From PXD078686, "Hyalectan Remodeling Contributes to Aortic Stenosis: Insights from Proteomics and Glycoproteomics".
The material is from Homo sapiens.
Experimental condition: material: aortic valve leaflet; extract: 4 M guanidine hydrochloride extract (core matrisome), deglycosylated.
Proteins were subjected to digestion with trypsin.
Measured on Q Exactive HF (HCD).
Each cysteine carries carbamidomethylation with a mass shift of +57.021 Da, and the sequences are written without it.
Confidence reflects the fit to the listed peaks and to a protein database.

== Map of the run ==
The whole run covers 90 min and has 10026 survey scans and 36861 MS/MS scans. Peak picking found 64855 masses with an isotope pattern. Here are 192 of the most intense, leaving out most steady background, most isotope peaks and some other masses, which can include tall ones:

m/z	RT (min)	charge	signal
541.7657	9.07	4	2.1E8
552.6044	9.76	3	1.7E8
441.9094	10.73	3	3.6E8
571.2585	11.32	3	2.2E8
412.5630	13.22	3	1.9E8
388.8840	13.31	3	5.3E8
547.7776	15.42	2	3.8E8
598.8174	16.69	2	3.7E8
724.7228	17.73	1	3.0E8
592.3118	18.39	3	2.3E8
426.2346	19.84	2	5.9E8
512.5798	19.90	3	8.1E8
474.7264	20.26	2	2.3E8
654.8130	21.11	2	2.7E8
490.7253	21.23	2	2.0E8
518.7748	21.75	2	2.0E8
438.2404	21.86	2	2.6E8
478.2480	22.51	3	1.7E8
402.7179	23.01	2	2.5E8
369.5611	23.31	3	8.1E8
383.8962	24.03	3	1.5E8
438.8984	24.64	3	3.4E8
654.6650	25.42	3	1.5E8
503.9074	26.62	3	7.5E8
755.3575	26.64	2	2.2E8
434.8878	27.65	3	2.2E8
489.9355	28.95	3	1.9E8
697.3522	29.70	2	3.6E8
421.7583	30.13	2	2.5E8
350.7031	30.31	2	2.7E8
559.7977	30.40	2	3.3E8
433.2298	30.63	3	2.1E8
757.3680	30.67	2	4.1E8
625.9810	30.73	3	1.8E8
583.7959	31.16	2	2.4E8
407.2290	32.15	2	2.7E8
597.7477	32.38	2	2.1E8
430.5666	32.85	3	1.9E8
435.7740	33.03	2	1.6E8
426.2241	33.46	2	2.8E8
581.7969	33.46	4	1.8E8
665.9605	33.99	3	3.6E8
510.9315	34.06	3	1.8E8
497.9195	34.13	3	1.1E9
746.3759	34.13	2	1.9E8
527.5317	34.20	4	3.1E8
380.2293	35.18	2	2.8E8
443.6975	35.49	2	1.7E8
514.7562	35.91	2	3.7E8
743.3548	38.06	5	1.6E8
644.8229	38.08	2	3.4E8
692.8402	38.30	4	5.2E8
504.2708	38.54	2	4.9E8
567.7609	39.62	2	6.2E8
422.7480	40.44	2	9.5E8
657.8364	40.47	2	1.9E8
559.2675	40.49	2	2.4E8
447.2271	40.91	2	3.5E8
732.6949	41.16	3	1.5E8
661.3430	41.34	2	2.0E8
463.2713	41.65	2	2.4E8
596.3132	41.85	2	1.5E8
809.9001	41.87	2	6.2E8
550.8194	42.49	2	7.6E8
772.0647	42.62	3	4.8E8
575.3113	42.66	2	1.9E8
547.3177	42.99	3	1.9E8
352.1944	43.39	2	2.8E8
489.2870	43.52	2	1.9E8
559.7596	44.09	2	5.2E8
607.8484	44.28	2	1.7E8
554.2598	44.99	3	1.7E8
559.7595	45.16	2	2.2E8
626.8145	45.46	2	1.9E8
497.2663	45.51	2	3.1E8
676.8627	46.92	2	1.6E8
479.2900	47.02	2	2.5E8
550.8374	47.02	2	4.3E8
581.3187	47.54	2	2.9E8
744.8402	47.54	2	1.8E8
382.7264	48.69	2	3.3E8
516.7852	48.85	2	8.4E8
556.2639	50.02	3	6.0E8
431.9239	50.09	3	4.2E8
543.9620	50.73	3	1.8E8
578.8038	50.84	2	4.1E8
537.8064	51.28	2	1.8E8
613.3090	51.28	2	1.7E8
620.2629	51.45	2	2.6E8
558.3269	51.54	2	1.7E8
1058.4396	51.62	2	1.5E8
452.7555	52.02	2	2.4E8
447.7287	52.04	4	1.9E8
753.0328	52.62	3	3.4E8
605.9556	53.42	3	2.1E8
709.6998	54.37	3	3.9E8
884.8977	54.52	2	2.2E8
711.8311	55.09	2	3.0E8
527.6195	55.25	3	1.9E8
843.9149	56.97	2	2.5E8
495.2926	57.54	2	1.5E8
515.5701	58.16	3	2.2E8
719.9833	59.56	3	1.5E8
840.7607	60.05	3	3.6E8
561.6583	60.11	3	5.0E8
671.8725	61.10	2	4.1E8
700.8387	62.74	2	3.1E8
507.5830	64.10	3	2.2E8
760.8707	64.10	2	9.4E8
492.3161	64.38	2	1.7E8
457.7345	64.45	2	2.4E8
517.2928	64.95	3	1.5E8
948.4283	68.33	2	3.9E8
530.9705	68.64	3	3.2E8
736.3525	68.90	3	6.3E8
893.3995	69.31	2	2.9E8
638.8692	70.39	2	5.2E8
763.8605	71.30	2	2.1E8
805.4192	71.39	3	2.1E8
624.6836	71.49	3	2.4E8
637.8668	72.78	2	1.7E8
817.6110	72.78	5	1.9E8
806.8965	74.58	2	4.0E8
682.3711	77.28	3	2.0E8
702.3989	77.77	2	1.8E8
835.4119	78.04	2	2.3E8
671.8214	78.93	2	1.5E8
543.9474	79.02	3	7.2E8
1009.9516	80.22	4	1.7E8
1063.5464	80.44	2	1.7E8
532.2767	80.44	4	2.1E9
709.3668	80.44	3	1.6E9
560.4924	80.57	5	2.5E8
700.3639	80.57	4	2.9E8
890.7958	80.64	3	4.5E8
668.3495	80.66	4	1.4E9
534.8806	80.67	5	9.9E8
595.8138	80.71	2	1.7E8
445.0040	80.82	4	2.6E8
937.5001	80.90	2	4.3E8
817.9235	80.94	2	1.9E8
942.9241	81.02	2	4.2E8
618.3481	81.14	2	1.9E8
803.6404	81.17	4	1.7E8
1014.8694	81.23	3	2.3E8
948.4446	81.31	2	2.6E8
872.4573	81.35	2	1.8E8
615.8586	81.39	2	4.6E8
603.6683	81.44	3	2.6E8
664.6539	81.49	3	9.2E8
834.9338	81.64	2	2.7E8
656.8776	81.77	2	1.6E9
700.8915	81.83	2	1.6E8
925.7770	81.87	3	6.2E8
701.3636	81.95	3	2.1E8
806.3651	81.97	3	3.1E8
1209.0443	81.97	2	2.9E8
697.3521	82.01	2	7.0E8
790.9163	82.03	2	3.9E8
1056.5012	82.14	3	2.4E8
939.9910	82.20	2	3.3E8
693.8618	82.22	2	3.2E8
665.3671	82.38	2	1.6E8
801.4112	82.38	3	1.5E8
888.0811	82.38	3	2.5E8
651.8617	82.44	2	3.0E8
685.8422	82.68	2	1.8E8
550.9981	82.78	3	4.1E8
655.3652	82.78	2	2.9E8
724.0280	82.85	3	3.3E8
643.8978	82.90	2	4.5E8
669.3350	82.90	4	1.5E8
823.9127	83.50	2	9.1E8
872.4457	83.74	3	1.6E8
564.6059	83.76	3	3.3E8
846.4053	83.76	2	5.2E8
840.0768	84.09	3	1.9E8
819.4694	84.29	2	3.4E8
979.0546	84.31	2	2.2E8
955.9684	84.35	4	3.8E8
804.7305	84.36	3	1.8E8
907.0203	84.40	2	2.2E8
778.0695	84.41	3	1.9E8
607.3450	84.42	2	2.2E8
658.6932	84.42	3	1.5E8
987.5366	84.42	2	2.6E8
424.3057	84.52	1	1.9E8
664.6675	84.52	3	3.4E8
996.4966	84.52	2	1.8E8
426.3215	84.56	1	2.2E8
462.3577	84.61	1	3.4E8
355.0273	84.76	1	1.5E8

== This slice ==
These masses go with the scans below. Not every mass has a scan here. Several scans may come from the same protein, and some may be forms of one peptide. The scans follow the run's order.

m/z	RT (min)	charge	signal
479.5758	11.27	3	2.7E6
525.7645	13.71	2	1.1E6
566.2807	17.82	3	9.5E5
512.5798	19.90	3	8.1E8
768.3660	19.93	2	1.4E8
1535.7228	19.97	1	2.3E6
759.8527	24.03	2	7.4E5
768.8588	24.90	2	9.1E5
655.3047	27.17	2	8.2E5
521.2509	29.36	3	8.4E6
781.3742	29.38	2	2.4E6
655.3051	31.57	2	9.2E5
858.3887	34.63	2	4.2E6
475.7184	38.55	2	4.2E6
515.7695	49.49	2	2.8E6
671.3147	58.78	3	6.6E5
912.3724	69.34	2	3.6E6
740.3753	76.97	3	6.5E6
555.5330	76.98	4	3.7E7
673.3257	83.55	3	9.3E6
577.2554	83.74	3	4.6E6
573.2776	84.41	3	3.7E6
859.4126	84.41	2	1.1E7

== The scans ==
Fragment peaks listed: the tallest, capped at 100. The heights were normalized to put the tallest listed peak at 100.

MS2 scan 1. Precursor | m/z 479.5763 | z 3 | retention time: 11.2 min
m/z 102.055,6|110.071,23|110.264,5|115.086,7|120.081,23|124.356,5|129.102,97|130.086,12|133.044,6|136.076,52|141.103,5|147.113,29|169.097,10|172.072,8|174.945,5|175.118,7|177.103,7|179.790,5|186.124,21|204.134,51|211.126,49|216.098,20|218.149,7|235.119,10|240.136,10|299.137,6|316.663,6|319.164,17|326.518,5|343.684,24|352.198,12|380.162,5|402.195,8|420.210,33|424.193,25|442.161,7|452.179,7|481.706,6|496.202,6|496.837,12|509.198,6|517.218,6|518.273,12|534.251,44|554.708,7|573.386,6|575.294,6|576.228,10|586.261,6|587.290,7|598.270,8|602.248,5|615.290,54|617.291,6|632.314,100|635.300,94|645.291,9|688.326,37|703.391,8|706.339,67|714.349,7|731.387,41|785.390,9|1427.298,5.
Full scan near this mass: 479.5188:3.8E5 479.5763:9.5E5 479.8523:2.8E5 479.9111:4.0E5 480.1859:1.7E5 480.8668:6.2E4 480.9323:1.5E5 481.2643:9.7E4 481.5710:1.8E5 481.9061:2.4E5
Peaks accounted for: 147.113 y1 | 204.134 y2 | 319.164 y3 | 420.210 y4 | 534.251 y5 | 635.300 y6 | 706.339 y7 | 518.273 b5 | 632.314 b6 | 316.663 b6^2+ | 731.387 b7 | 617.291 b12^2+ | 129.102 y1-H2O | 130.086 y1-NH3 | 186.124 y2-H2O | 402.195 y4-H2O | 517.218 y5-NH3 | 688.326 y7-H2O | 240.136 b2-NH3 | 120.081 b2-H2O^2+ | 615.290 b6-NH3 | 714.349 b7-NH3 | 785.390 b8-NH3 | 703.391 a7 | 172.072 int. GN | 216.098 int. TN
Suggested sequence: KQGFGNVATNTDGK
Probability: 99%

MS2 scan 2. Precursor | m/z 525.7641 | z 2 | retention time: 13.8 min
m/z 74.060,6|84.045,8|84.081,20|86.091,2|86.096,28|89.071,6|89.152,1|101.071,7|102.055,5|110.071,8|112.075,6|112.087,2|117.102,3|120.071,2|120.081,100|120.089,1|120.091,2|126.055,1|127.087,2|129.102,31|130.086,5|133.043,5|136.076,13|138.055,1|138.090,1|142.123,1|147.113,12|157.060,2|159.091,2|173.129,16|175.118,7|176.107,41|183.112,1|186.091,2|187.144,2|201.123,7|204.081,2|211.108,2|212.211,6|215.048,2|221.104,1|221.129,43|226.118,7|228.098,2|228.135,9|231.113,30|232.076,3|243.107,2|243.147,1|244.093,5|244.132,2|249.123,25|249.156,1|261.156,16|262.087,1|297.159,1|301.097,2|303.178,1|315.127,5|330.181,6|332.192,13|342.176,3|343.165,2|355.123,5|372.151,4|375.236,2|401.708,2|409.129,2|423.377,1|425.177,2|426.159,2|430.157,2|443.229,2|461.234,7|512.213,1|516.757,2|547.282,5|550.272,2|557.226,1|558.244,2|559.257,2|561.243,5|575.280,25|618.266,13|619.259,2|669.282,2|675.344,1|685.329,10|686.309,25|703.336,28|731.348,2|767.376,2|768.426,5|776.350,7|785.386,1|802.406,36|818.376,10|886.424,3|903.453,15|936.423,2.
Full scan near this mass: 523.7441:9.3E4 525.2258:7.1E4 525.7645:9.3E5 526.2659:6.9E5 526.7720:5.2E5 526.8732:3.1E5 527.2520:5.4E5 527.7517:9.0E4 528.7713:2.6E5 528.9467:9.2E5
Peaks accounted for: 147.113 y1 | 261.156 y2 | 332.192 y3 | 461.234 y4 | 575.280 y5 | 703.336 y6 | 802.406 y7 | 401.708 y7^2+ | 903.453 y8 | 249.123 b2 | 129.102 y1-H2O | 130.086 y1-NH3 | 243.147 y2-H2O | 244.132 y2-NH3 | 443.229 y4-H2O | 558.244 y5-NH3 | 685.329 y6-H2O | 686.309 y6-NH3 | 343.165 y6-H2O^2+ | 785.386 y7-NH3 | 886.424 y8-NH3 | 231.113 b2-H2O | 330.181 b3-H2O | 221.129 a2 | 516.757 precursor-H2O^2+ | 173.129 int. TV-CO | 183.112 int. TV-H2O | 201.123 int. TV | 228.135 int. VQ | 243.107 int. QN | 244.093 int. NE | 315.127 int. NEA | 342.176 int. VQN | 372.151 int. QNE | 74.060 immonium T | 84.045 immonium E-H2O | 84.081 immonium K-NH3 | 101.071 immonium Q | 102.055 immonium E | 120.081 immonium F
Suggested sequence: FTVQNEANK
Probability: 99%

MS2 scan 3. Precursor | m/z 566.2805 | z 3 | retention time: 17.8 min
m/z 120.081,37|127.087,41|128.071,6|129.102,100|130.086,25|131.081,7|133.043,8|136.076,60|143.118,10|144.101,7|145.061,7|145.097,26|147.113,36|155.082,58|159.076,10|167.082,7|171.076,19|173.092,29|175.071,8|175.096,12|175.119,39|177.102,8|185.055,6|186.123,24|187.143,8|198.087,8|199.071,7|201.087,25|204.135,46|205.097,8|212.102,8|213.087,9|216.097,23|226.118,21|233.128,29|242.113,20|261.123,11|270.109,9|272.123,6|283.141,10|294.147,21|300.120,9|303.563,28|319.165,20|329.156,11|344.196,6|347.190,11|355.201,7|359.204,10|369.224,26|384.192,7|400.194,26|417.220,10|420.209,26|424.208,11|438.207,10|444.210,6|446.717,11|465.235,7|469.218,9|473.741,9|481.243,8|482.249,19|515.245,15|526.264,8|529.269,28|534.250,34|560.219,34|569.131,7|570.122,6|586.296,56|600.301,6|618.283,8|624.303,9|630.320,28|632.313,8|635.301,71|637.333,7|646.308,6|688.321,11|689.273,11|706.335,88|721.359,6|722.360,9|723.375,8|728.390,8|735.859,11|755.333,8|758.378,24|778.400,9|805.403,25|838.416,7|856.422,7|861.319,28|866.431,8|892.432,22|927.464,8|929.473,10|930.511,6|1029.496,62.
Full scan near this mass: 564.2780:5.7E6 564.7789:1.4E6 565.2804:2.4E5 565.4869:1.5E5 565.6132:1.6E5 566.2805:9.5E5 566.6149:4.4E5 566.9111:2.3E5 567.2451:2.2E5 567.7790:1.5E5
Relative to scan 1, this peptide measures about 260.11 Da heavier. Recurring here: scan 1's y1, y2, y3, y4, y5, y6 and y7. Shifted by that mass, divided by the ion's charge: scan 1's b5 to 778.400 (b7 here), b6 to 892.432 (b8 here), b6^2+ to 446.717 (b8^2+ here).
Peaks accounted for: 147.113 y1 | 204.135 y2 | 319.165 y3 | 420.209 y4 | 534.250 y5 | 635.301 y6 | 706.335 y7 | 805.403 y8 | 261.123 b2 | 721.359 b6 | 778.400 b7 | 892.432 b8 | 446.717 b8^2+ | 129.102 y1-H2O | 130.086 y1-NH3 | 186.123 y2-H2O | 618.283 y6-NH3 | 688.321 y7-H2O | 646.308 y13-NH3^2+ | 438.207 b8-NH3^2+ | 630.320 b12-H2O^2+ | 233.128 a2 | 120.081 immonium F | 136.076 immonium Y
Suggested sequence: PYKQGFGNVATNTDGK
Probability: 99%

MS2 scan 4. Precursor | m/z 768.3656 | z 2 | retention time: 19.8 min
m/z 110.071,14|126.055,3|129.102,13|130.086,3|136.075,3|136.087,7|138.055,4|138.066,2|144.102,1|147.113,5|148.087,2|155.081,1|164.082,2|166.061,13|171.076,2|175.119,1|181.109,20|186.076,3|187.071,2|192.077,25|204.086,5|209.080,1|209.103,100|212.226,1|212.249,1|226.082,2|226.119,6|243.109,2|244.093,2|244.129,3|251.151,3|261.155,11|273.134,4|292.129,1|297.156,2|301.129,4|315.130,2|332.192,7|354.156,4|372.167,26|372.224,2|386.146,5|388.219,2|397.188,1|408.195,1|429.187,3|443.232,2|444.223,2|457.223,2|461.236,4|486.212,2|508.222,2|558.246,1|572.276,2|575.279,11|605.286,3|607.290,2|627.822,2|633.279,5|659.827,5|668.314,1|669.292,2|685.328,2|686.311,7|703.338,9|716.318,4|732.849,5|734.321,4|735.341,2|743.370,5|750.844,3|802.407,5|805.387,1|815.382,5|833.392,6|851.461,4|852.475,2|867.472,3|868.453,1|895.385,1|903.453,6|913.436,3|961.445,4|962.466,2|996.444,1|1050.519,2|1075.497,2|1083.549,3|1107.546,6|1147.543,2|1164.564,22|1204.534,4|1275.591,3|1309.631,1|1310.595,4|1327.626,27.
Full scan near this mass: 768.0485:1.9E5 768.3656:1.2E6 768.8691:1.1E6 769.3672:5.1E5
Compared with scan 2, this peptide measures about 485.20 Da heavier. Shared peaks include scan 2's y1, y2, y3, y4, y5, y6, y7 and y8. Moved by the same mass: scan 2's b2 to 734.321 (b7 here).
Peaks accounted for: 147.113 y1 | 261.155 y2 | 332.192 y3 | 461.236 y4 | 575.279 y5 | 703.338 y6 | 802.407 y7 | 903.453 y8 | 1050.519 y9 | 1107.546 y10 | 1164.564 y11 | 1327.626 y12 | 732.849 y13^2+ | 209.103 b2 | 372.167 b3 | 429.187 b4 | 486.212 b5 | 633.279 b6 | 734.321 b7 | 833.392 b8 | 961.445 b9 | 1075.497 b10 | 1204.534 b11 | 1275.591 b12 | 129.102 y1-H2O | 130.086 y1-NH3 | 244.129 y2-NH3 | 443.232 y4-H2O | 558.246 y5-NH3 | 685.328 y6-H2O | 686.311 y6-NH3 | 1147.543 y11-NH3 | 1309.631 y12-H2O | 1310.595 y12-NH3 | 354.156 b3-H2O | 716.318 b7-H2O | 815.382 b8-H2O | 408.195 b8-H2O^2+ | 181.109 a2 | 605.286 a6 | 226.082 int. NE-H2O | 243.109 int. QN | 244.093 int. NE | 273.134 int. HY-CO | 301.129 int. HY | 315.130 int. NEA | 110.071 immonium H | 136.075 immonium Y
Suggested sequence: AHYGGFTVQNEANK
Probability: 99%

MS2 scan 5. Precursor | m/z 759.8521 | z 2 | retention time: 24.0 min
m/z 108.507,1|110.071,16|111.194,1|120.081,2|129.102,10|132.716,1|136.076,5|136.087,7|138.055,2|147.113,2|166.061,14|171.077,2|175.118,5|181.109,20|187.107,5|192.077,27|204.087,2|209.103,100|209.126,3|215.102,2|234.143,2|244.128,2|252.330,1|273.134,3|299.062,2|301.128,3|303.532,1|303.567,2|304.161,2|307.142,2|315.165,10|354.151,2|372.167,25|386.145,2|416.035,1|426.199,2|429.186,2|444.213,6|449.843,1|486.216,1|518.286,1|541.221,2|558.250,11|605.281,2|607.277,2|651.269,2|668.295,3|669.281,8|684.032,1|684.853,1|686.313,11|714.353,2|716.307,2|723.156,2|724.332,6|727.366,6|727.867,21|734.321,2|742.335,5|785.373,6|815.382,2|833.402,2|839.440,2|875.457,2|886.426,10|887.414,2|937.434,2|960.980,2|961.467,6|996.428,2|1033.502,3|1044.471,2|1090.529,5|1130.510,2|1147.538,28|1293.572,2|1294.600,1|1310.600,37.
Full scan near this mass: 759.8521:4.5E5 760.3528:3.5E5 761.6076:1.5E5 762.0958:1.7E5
Against scan 4, the neutral mass is about 17.03 Da lighter. The peaks in common include scan 4's b2, b3, b4, b5, b7, b8, b9 and y1. Shifted by that mass: scan 4's y2 to 244.128, y3 to 315.165, y4 to 444.213, y5 to 558.250, y6 to 686.313.
Peaks accounted for: 147.113 y1 | 244.128 y2 | 315.165 y3 | 444.213 y4 | 558.250 y5 | 686.313 y6 | 785.373 y7 | 886.426 y8 | 1033.502 y9 | 1090.529 y10 | 1147.538 y11 | 1310.600 y12 | 724.332 y13^2+ | 209.103 b2 | 372.167 b3 | 429.186 b4 | 486.216 b5 | 734.321 b7 | 833.402 b8 | 961.467 b9 | 129.102 y1-H2O | 426.199 y4-H2O | 541.221 y5-NH3 | 668.295 y6-H2O | 669.281 y6-NH3 | 1130.510 y11-NH3 | 1293.572 y12-NH3 | 354.151 b3-H2O | 716.307 b7-H2O | 815.382 b8-H2O | 181.109 a2 | 273.134 int. HY-CO | 301.128 int. HY | 110.071 immonium H | 120.081 immonium F | 136.076 immonium Y
Suggested sequence: AHYGGFTVQNEAN[-17.0265]K
Probability: 75%

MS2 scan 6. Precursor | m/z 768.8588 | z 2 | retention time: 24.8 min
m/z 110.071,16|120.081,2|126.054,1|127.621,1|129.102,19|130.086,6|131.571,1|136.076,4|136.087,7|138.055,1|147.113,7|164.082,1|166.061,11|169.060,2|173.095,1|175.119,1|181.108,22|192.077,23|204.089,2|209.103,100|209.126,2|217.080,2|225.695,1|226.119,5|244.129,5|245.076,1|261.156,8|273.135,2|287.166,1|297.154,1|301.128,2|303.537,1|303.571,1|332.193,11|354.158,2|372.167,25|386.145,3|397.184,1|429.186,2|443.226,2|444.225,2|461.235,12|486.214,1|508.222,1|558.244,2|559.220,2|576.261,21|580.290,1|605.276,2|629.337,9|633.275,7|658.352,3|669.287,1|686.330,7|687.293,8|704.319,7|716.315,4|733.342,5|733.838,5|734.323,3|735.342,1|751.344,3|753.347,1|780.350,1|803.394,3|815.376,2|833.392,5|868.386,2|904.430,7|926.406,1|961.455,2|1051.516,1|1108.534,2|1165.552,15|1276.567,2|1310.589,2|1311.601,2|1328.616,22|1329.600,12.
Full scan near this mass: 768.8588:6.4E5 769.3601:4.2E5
Against scan 4, the neutral mass is about 0.99 Da heavier. The peaks in common include that scan's b6, b7, b8, b9, y1, y2, y3 and y4. Shifted by that mass: that scan's b12 to 1276.567, y5 to 576.261, y6 to 704.319, y7 to 803.394, y8 to 904.430.
Peaks accounted for: 147.113 y1 | 261.156 y2 | 332.193 y3 | 461.235 y4 | 576.261 y5 | 704.319 y6 | 803.394 y7 | 904.430 y8 | 1051.516 y9 | 1108.534 y10 | 1165.552 y11 | 1328.616 y12 | 733.342 y13^2+ | 209.103 b2 | 372.167 b3 | 429.186 b4 | 486.214 b5 | 633.275 b6 | 734.323 b7 | 833.392 b8 | 961.455 b9 | 1276.567 b12 | 129.102 y1-H2O | 130.086 y1-NH3 | 244.129 y2-NH3 | 443.226 y4-H2O | 558.244 y5-H2O | 687.293 y6-NH3 | 1310.589 y12-H2O | 1311.601 y12-NH3 | 354.158 b3-H2O | 716.315 b7-H2O | 815.376 b8-H2O | 181.108 a2 | 217.080 int. N[+0.9840]E-CO | 245.076 int. N[+0.9840]E | 273.135 int. HY-CO | 301.128 int. HY | 110.071 immonium H | 120.081 immonium F | 136.076 immonium Y | 733.838 y13^2+ isotope
Suggested sequence: AHYGGFTVQN[+0.9840]EANK
Probability: 99%

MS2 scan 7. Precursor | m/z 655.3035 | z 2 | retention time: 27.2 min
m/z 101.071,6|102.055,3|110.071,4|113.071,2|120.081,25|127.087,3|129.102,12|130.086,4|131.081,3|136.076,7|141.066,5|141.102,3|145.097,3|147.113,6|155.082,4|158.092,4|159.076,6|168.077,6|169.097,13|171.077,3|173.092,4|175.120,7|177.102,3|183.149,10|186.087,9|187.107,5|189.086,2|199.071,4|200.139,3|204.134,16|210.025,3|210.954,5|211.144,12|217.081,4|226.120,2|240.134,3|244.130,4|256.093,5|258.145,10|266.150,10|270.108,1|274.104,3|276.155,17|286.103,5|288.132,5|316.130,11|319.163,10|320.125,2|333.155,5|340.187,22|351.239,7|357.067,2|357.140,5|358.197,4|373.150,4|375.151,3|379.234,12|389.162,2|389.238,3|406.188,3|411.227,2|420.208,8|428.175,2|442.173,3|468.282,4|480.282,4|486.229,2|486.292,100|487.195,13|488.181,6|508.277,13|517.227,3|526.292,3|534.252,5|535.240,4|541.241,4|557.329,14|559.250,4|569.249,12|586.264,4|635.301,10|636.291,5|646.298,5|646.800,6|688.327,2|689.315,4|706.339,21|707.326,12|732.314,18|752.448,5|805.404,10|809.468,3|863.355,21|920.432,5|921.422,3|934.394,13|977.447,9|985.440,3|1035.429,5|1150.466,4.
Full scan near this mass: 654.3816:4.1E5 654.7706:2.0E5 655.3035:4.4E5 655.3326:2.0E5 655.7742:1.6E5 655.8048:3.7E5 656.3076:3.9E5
Relative to scan 1, this peptide measures about 127.11 Da lighter. The peaks in common include scan 1's y1, y2, y3, y4, y5, y6 and y7.
Peaks accounted for: 147.113 y1 | 204.134 y2 | 319.163 y3 | 420.208 y4 | 534.252 y5 | 635.301 y6 | 706.339 y7 | 805.404 y8 | 920.432 y9 | 977.447 y10 | 186.087 b2 | 333.155 b3 | 129.102 y1-H2O | 130.086 y1-NH3 | 187.107 y2-NH3 | 517.227 y5-NH3 | 688.327 y7-H2O | 689.315 y7-NH3 | 168.077 b2-H2O | 316.130 b3-NH3 | 373.150 b4-NH3 | 487.195 b5-H2O | 488.181 b5-NH3 | 586.264 b6-H2O | 101.071 a1 | 158.092 a2 | 646.298 precursor-H2O^2+ | 256.093 int. TDG-H2O | 274.104 int. TDG | 320.125 int. FGN[+0.9840] | 120.081 immonium F | 646.800 precursor-H2O^2+ isotope
Suggested sequence: QGFGN[+0.9840]VATNTDGK
Probability: 99%

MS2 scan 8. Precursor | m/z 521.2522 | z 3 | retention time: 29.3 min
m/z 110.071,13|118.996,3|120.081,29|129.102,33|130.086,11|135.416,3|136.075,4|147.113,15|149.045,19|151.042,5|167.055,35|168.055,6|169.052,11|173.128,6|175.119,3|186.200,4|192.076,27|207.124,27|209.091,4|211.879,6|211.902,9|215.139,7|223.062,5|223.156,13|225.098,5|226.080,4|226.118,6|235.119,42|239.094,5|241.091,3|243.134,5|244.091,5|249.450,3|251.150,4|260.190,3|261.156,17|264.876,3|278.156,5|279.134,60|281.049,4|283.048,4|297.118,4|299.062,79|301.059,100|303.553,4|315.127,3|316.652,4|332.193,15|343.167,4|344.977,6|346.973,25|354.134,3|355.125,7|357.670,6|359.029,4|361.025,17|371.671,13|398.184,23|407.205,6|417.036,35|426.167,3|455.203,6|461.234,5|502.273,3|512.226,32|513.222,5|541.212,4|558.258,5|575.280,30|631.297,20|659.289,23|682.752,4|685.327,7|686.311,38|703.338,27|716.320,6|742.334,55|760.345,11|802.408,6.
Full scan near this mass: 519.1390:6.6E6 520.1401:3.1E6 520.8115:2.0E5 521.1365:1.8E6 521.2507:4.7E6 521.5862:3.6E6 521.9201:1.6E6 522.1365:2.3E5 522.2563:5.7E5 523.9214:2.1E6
Relative to scan 4, the neutral mass is about 26.02 Da heavier. Recurring here: scan 4's y1, y2, y3, y4, y5, y6 and y7. Moved by the same mass: that scan's b2 to 235.119, b3 to 398.184, b4 to 455.203, b5 to 512.226, b6 to 659.289.
Peaks accounted for: 147.113 y1 | 261.156 y2 | 332.193 y3 | 461.234 y4 | 575.280 y5 | 703.338 y6 | 802.408 y7 | 235.119 b2 | 398.184 b3 | 455.203 b4 | 512.226 b5 | 659.289 b6 | 760.345 b7 | 129.102 y1-H2O | 130.086 y1-NH3 | 558.258 y5-NH3 | 279.134 y5-H2O^2+ | 685.327 y6-H2O | 686.311 y6-NH3 | 343.167 y6-H2O^2+ | 742.334 b7-H2O | 371.671 b7-H2O^2+ | 207.124 a2 | 631.297 a6 | 226.080 int. NE-H2O | 244.091 int. NE | 297.118 int. NEA-H2O | 315.127 int. NEA | 110.071 immonium H | 120.081 immonium F | 136.075 immonium Y
Suggested sequence: [+26.0157]-AHYGGFTVQNEANK
Probability: 85%

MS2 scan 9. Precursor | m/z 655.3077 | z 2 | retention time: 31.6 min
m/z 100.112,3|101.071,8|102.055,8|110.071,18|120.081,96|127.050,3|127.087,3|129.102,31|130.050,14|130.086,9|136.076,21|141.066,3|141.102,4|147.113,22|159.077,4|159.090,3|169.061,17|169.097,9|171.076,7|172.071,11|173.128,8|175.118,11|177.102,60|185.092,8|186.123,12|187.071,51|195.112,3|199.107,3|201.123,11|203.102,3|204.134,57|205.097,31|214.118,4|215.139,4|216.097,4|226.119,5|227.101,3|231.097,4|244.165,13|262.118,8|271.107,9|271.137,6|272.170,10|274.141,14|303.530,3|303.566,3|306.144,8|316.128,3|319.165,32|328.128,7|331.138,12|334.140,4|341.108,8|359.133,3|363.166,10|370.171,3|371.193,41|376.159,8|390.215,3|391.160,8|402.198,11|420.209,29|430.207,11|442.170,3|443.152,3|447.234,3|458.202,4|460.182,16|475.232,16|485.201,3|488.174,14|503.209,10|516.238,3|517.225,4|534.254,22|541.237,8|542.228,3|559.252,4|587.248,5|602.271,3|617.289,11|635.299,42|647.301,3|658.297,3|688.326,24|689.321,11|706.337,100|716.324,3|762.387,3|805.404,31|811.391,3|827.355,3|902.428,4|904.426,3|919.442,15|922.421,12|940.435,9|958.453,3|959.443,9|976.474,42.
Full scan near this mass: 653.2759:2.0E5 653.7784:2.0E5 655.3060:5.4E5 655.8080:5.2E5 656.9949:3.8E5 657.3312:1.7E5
The same precursor as scan 7, but 4 min later. A modification may sit on another residue here, which would move the fragments between the two sites. Recurring here: that scan's y1, y2, y4, y5, y6, y7 and y8.
Peaks accounted for: 147.113 y1 | 204.134 y2 | 420.209 y4 | 534.254 y5 | 635.299 y6 | 706.337 y7 | 805.404 y8 | 919.442 y9 | 976.474 y10 | 187.071 b2 | 334.140 b3 | 391.160 b4 | 129.102 y1-H2O | 130.086 y1-NH3 | 186.123 y2-H2O | 402.198 y4-H2O | 516.238 y5-H2O | 517.225 y5-NH3 | 617.289 y6-H2O | 688.326 y7-H2O | 902.428 y9-NH3 | 958.453 y10-H2O | 959.443 y10-NH3 | 169.061 b2-H2O | 316.128 b3-H2O | 488.174 b5-NH3 | 587.248 b6-NH3 | 102.055 a1 | 159.077 a2 | 306.144 a3 | 363.166 a4 | 172.071 int. GN | 177.102 int. GF-CO | 205.097 int. GF | 214.118 int. NV | 216.097 int. TN | 262.118 int. GFG | 376.159 int. GFGN | 120.081 immonium F
Suggested sequence: Q[+0.9840]GFGNVATNTDGK
Probability: 99%

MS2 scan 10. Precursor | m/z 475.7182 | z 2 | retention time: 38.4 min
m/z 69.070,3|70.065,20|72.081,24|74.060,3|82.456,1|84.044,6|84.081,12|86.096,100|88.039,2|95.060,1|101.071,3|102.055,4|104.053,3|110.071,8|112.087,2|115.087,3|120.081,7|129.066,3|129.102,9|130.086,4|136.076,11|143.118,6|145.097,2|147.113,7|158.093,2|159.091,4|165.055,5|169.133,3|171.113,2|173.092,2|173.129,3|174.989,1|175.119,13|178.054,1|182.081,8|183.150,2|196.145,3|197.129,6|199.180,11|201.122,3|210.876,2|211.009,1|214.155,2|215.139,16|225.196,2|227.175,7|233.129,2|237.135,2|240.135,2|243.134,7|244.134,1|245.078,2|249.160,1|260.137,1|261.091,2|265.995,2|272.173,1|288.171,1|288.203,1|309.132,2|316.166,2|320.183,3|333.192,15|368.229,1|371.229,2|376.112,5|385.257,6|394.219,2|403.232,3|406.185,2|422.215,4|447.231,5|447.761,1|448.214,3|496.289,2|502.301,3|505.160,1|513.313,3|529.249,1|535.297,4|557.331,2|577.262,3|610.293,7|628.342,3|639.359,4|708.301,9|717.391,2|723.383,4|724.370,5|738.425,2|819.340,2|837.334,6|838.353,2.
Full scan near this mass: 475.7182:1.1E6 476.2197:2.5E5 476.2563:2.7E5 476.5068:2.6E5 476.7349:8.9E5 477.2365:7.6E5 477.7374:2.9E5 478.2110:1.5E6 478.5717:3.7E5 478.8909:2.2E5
Peaks accounted for: 147.113 y1 | 333.192 y2 | 448.214 y3 | 577.262 y4 | 708.301 y5 | 837.334 y6 | 243.134 b2 | 129.102 y1-H2O | 130.086 y1-NH3 | 316.166 y2-NH3 | 819.340 y6-H2O | 215.139 a2 | 505.160 int. EMED | 84.044 immonium E-H2O | 84.081 immonium K-NH3 | 86.096 immonium L/I | 88.039 immonium D | 102.055 immonium E | 104.053 immonium M | 159.091 immonium W
Suggested sequence: IEMEDWK
Probability: 90%

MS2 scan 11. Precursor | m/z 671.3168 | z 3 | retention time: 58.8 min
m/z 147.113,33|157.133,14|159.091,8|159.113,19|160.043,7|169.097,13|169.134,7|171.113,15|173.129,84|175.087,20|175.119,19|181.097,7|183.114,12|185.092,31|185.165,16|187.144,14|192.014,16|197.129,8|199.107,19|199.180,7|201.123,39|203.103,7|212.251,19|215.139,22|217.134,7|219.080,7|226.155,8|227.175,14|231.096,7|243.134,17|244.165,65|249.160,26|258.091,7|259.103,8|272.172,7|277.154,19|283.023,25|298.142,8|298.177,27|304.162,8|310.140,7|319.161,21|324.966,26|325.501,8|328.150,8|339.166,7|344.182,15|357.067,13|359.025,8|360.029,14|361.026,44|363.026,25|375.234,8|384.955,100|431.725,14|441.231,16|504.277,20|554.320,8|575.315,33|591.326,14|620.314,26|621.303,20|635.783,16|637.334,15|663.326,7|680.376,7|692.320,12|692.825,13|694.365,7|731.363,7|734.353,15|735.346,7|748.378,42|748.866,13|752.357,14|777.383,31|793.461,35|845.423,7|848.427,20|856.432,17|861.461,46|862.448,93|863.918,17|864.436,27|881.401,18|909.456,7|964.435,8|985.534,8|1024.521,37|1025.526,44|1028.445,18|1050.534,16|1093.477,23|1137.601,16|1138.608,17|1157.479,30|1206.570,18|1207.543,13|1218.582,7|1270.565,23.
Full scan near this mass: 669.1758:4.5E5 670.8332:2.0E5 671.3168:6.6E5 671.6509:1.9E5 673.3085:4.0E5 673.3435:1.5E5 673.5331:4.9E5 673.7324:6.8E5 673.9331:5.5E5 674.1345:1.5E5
Peaks accounted for: 147.113 y1 | 319.161 y3 | 637.334 y5 | 752.357 y6 | 881.401 y7 | 1028.445 y8 | 1157.479 y9 | 1270.565 y10 | 635.783 y10^2+ | 692.320 y11^2+ | 748.866 y12^2+ | 863.918 y14^2+ | 734.353 y6-H2O | 964.435 y8-CH4SO | 1093.477 y9-CH4SO | 1206.570 y10-CH4SO | 159.091 immonium W | 692.825 y11^2+ isotope
Suggested sequence: MGPTELLIEM[+15.9949]EDW[+3.9949]KGDK
Probability: 40%

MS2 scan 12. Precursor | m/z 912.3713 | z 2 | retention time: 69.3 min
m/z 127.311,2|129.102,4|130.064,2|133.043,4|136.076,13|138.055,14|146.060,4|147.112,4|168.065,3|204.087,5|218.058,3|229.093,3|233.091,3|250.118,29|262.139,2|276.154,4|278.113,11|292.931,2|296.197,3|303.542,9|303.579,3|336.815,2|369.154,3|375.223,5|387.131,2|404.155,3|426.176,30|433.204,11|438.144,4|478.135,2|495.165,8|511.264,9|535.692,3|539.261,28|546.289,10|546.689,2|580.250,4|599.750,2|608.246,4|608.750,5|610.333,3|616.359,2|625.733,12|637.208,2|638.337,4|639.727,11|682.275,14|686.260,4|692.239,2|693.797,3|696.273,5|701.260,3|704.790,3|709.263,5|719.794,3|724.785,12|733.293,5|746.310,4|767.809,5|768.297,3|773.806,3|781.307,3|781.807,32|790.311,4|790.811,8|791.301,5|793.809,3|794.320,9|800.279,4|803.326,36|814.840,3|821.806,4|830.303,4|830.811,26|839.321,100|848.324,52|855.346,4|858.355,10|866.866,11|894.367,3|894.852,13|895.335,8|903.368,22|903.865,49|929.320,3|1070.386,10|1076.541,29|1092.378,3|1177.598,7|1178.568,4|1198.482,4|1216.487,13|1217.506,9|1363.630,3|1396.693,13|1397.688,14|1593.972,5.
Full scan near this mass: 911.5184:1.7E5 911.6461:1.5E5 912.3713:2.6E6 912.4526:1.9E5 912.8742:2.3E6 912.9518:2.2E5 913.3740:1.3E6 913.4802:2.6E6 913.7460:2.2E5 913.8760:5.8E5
Peaks accounted for: 147.112 y1 | 262.139 y2 | 433.204 y4 | 546.289 y5 | 1216.487 y10 | 608.750 y10^2+ | 693.797 y12^2+ | 773.806 y13^2+ | 855.346 y14^2+ | 278.113 b2 | 438.144 b3 | 495.165 b4 | 608.246 b5 | 929.320 b8 | 1092.378 b9 | 129.102 y1-H2O | 1198.482 y10-H2O | 599.750 y10-H2O^2+ | 478.135 b4-NH3 | 250.118 a2 | 580.250 a5 | 903.368 precursor-H2O^2+ | 903.865 precursor-NH3^2+ | 133.043 immonium C(cam) | 136.076 immonium Y
Suggested sequence: NYCGLPGEYWLGNDK with a calcium ion in place of two protons (+37.947 Da); the site is not settled
Probability: 75%

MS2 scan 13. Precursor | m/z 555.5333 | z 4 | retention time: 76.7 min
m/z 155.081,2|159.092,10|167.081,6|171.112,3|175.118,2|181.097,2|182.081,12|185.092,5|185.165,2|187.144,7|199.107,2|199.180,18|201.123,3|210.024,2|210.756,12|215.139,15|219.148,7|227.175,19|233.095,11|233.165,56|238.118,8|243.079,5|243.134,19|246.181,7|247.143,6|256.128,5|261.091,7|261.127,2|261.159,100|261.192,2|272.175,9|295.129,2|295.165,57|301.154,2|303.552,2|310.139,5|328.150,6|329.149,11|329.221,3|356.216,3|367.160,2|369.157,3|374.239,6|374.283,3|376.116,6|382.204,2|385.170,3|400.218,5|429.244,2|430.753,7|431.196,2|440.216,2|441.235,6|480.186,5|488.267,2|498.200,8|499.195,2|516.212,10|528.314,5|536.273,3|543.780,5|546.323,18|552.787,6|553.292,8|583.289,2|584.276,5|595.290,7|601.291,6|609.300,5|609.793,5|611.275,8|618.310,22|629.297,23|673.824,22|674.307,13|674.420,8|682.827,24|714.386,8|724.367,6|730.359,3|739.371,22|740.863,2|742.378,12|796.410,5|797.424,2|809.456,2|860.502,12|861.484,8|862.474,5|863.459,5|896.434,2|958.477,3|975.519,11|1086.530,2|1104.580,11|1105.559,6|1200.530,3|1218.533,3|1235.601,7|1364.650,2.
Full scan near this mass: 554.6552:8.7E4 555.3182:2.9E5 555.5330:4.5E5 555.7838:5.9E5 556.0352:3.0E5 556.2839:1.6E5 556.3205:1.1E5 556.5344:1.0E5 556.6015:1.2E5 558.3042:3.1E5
Peaks accounted for: 246.181 y2 | 546.323 y5 | 674.420 y6 | 860.502 y7 | 430.753 y7^2+ | 975.519 y8 | 488.267 y8^2+ | 1104.580 y9 | 552.787 y9^2+ | 1235.601 y10 | 618.310 y10^2+ | 1364.650 y11 | 682.827 y11^2+ | 739.371 y12^2+ | 516.212 b5 | 629.297 b6 | 742.378 b7 | 528.314 y5-H2O | 543.780 y9-H2O^2+ | 609.300 y10-H2O^2+ | 609.793 y10-NH3^2+ | 673.824 y11-H2O^2+ | 674.307 y11-NH3^2+ | 730.359 y12-H2O^2+ | 369.157 b4-H2O | 498.200 b5-H2O | 724.367 b7-H2O | 714.386 a7 | 238.118 int. GPT-H2O | 256.128 int. GPT | 310.139 int. PTE-H2O | 328.150 int. PTE | 356.216 int. ELL | 376.116 int. MED | 385.170 int. GPTE | 400.218 int. GDKV | 429.244 int. KGDK | 441.235 int. PTEL | 159.092 immonium W
Suggested sequence: MGPTELLIEMEDWKGDKVK
Probability: 99%

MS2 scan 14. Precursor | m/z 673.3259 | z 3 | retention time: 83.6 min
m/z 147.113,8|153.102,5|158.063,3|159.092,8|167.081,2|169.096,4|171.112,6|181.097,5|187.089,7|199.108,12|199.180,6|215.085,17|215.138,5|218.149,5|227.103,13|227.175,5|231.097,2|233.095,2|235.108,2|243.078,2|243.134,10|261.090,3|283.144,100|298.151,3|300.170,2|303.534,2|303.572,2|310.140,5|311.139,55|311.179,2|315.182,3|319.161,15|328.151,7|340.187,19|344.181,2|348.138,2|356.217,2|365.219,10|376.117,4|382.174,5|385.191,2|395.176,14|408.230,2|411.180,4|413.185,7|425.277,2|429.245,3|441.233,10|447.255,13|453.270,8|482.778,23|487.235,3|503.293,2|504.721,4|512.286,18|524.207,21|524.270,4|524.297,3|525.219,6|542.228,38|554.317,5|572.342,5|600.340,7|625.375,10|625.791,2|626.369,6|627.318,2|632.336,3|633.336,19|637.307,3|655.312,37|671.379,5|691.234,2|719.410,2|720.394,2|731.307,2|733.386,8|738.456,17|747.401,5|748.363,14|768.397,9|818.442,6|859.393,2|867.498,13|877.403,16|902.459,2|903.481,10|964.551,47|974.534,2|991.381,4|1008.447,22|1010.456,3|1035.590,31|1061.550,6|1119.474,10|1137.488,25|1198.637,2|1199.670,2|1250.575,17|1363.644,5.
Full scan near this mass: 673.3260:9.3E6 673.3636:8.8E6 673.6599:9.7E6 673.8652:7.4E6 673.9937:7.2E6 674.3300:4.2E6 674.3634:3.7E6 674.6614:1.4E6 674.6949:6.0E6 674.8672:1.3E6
Peaks accounted for: 147.113 y1 | 319.161 y3 | 447.255 y4 | 633.336 y5 | 748.363 y6 | 877.403 y7 | 1008.447 y8 | 504.721 y8^2+ | 1137.488 y9 | 1250.575 y10 | 625.791 y10^2+ | 1363.644 y11 | 158.063 b1 | 215.085 b2 | 413.185 b4 | 542.228 b5 | 655.312 b6 | 768.397 b7 | 429.245 y4-H2O | 859.393 y7-H2O | 1119.474 y9-H2O | 395.176 b4-H2O | 637.307 b6-H2O | 187.089 a2 | 385.191 a4 | 627.318 a6 | 310.140 int. PTE-H2O | 328.151 int. PTE | 344.181 int. TEL | 356.217 int. ELL | 376.117 int. MED | 441.233 int. PTEL | 554.317 int. PTELL | 159.092 immonium W
Suggested sequence: [+26.0157]-MGPTELLIEMEDWKGDK
Probability: 90%

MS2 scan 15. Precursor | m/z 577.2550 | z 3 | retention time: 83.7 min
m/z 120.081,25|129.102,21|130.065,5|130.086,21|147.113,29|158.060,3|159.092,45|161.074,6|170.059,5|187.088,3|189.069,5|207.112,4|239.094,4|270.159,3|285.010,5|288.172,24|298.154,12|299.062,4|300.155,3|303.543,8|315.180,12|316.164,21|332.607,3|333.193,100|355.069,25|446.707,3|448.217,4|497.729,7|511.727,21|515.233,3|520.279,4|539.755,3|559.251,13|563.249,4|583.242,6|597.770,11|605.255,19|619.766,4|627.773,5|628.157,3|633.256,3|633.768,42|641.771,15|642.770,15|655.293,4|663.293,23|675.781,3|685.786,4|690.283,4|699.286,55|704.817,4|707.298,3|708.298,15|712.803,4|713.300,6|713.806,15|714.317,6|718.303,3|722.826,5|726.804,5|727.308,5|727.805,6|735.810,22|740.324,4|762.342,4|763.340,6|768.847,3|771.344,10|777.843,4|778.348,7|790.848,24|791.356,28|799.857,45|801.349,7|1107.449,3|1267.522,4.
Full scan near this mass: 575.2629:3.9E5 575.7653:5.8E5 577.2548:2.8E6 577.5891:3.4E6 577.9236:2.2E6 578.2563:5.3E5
Against scan 10, the neutral mass is about 779.32 Da heavier. The peaks in common include scan 10's y1, y2, y3 and y5.
Peaks accounted for: 147.113 y1 | 333.193 y2 | 448.217 y3 | 708.298 y5 | 722.826 y11^2+ | 771.344 y12^2+ | 799.857 y13^2+ | 189.069 b2 | 129.102 y1-H2O | 130.086 y1-NH3 | 315.180 y2-H2O | 316.164 y2-NH3 | 559.251 y4-H2O | 690.283 y5-H2O | 663.293 y10-H2O^2+ | 713.806 y11-H2O^2+ | 714.317 y11-NH3^2+ | 762.342 y12-H2O^2+ | 790.848 y13-H2O^2+ | 791.356 y13-NH3^2+ | 161.074 a2 | 159.092 immonium W
Suggested sequence: MGPTELLIEMEDWK and a calcium ion in place of two protons (+37.947 Da), position not fixed by the fragments
Probability: 90%

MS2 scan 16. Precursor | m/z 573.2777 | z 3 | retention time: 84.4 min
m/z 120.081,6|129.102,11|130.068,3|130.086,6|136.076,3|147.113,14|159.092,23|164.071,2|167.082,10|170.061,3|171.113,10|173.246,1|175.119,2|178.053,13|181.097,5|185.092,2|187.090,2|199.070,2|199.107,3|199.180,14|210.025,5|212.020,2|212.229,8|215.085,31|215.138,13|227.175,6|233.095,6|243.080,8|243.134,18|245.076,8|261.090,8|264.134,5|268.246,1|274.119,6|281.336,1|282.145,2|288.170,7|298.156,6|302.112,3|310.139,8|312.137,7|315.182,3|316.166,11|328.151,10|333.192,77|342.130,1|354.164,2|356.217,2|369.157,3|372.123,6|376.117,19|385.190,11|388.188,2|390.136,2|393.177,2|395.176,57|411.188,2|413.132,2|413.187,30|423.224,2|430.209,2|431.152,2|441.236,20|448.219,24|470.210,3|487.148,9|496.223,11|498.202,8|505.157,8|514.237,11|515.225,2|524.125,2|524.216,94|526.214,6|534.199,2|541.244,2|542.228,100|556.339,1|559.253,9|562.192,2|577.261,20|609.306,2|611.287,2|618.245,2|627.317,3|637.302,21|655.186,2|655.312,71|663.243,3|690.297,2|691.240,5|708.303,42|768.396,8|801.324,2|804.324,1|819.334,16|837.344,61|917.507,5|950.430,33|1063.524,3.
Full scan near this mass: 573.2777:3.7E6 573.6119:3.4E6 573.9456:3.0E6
Against scan 14, the neutral mass is about 300.14 Da lighter. The peaks in common include that scan's b2, b4, b5, b6, b7 and y1. Shifted by that mass: that scan's y5 to 333.192 (y2 here), y6 to 448.219 (y3 here), y7 to 577.261 (y4 here), y8 to 708.303 (y5 here), y9 to 837.344 (y6 here).
Peaks accounted for: 147.113 y1 | 333.192 y2 | 448.219 y3 | 577.261 y4 | 708.303 y5 | 837.344 y6 | 950.430 y7 | 215.085 b2 | 312.137 b3 | 413.187 b4 | 542.228 b5 | 655.312 b6 | 768.396 b7 | 129.102 y1-H2O | 130.086 y1-NH3 | 315.182 y2-H2O | 316.166 y2-NH3 | 430.209 y3-H2O | 559.253 y4-H2O | 690.297 y5-H2O | 819.334 y6-H2O | 395.176 b4-H2O | 524.216 b5-H2O | 637.302 b6-H2O | 130.068 a1 | 187.090 a2 | 385.190 a4 | 514.237 a5 | 627.317 a6 | 171.113 int. PT-CO | 181.097 int. PT-H2O | 199.107 int. PT | 199.180 int. LL-CO | 215.138 int. EL-CO | 227.175 int. LL | 233.095 int. EM-CO | 243.080 int. EM-H2O | 243.134 int. EL | 245.076 int. ED | 261.090 int. EM | 274.119 int. DW-CO | 302.112 int. DW | 310.139 int. PTE-H2O | 328.151 int. PTE | 356.217 int. ELL | 372.123 int. EME-H2O | 376.117 int. MED | 390.136 int. EME | 441.236 int. PTEL | 505.157 int. EMED | 159.092 immonium W
Suggested sequence: [+26.0157]-MGPTELLIEMEDWK
Probability: 90%

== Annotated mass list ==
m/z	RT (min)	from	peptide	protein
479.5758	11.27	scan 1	KQGFGNVATNTDGK	FGB
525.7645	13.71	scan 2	FTVQNEANK	FGB
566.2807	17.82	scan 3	PYKQGFGNVATNTDGK	FGB
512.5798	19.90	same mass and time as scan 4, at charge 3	AHYGGFTVQNEANK	FGB
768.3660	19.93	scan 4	AHYGGFTVQNEANK	FGB
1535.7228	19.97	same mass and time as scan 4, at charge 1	AHYGGFTVQNEANK	FGB
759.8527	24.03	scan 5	AHYGGFTVQNEAN[-17.0265]K (uncertain)	FGB, if the peptide is right
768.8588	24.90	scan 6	AHYGGFTVQN[+0.9840]EANK	FGB
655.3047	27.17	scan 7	QGFGN[+0.9840]VATNTDGK	FGB
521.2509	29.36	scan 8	[+26.0157]-AHYGGFTVQNEANK	FGB
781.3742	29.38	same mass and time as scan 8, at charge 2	[+26.0157]-AHYGGFTVQNEANK	FGB
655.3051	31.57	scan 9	Q[+0.9840]GFGNVATNTDGK	FGB
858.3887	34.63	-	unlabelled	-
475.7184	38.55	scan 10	IEMEDWK	FGB
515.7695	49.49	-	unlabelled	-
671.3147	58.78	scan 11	MGPTELLIEM[+15.9949]EDW[+3.9949]KGDK (only a guess)	FGB, if the peptide is right
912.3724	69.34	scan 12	NYCGLPGEYWLGNDK plus a calcium ion in place of two protons (+37.947 Da), site not determined (uncertain)	FGB, if the peptide is right
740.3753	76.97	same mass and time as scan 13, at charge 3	MGPTELLIEMEDWKGDKVK	FGB
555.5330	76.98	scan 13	MGPTELLIEMEDWKGDKVK	FGB
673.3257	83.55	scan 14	[+26.0157]-MGPTELLIEMEDWKGDK	FGB
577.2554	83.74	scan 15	MGPTELLIEMEDWK + a calcium ion in place of two protons (+37.947 Da) (site open)	FGB
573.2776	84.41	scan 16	[+26.0157]-MGPTELLIEMEDWK	FGB
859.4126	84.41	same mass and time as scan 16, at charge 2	[+26.0157]-MGPTELLIEMEDWK	FGB

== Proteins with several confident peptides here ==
- Scans 1, 2, 3, 4, 6, 7, 8, 9, 10, 13, 14, 15 and 16: 9 peptides of Fibrinogen beta chain (FGB, P02675). These scans cover residues 298-313 and 335-367 of its 491 residues. Scans 5, 11 and 12 may belong here too.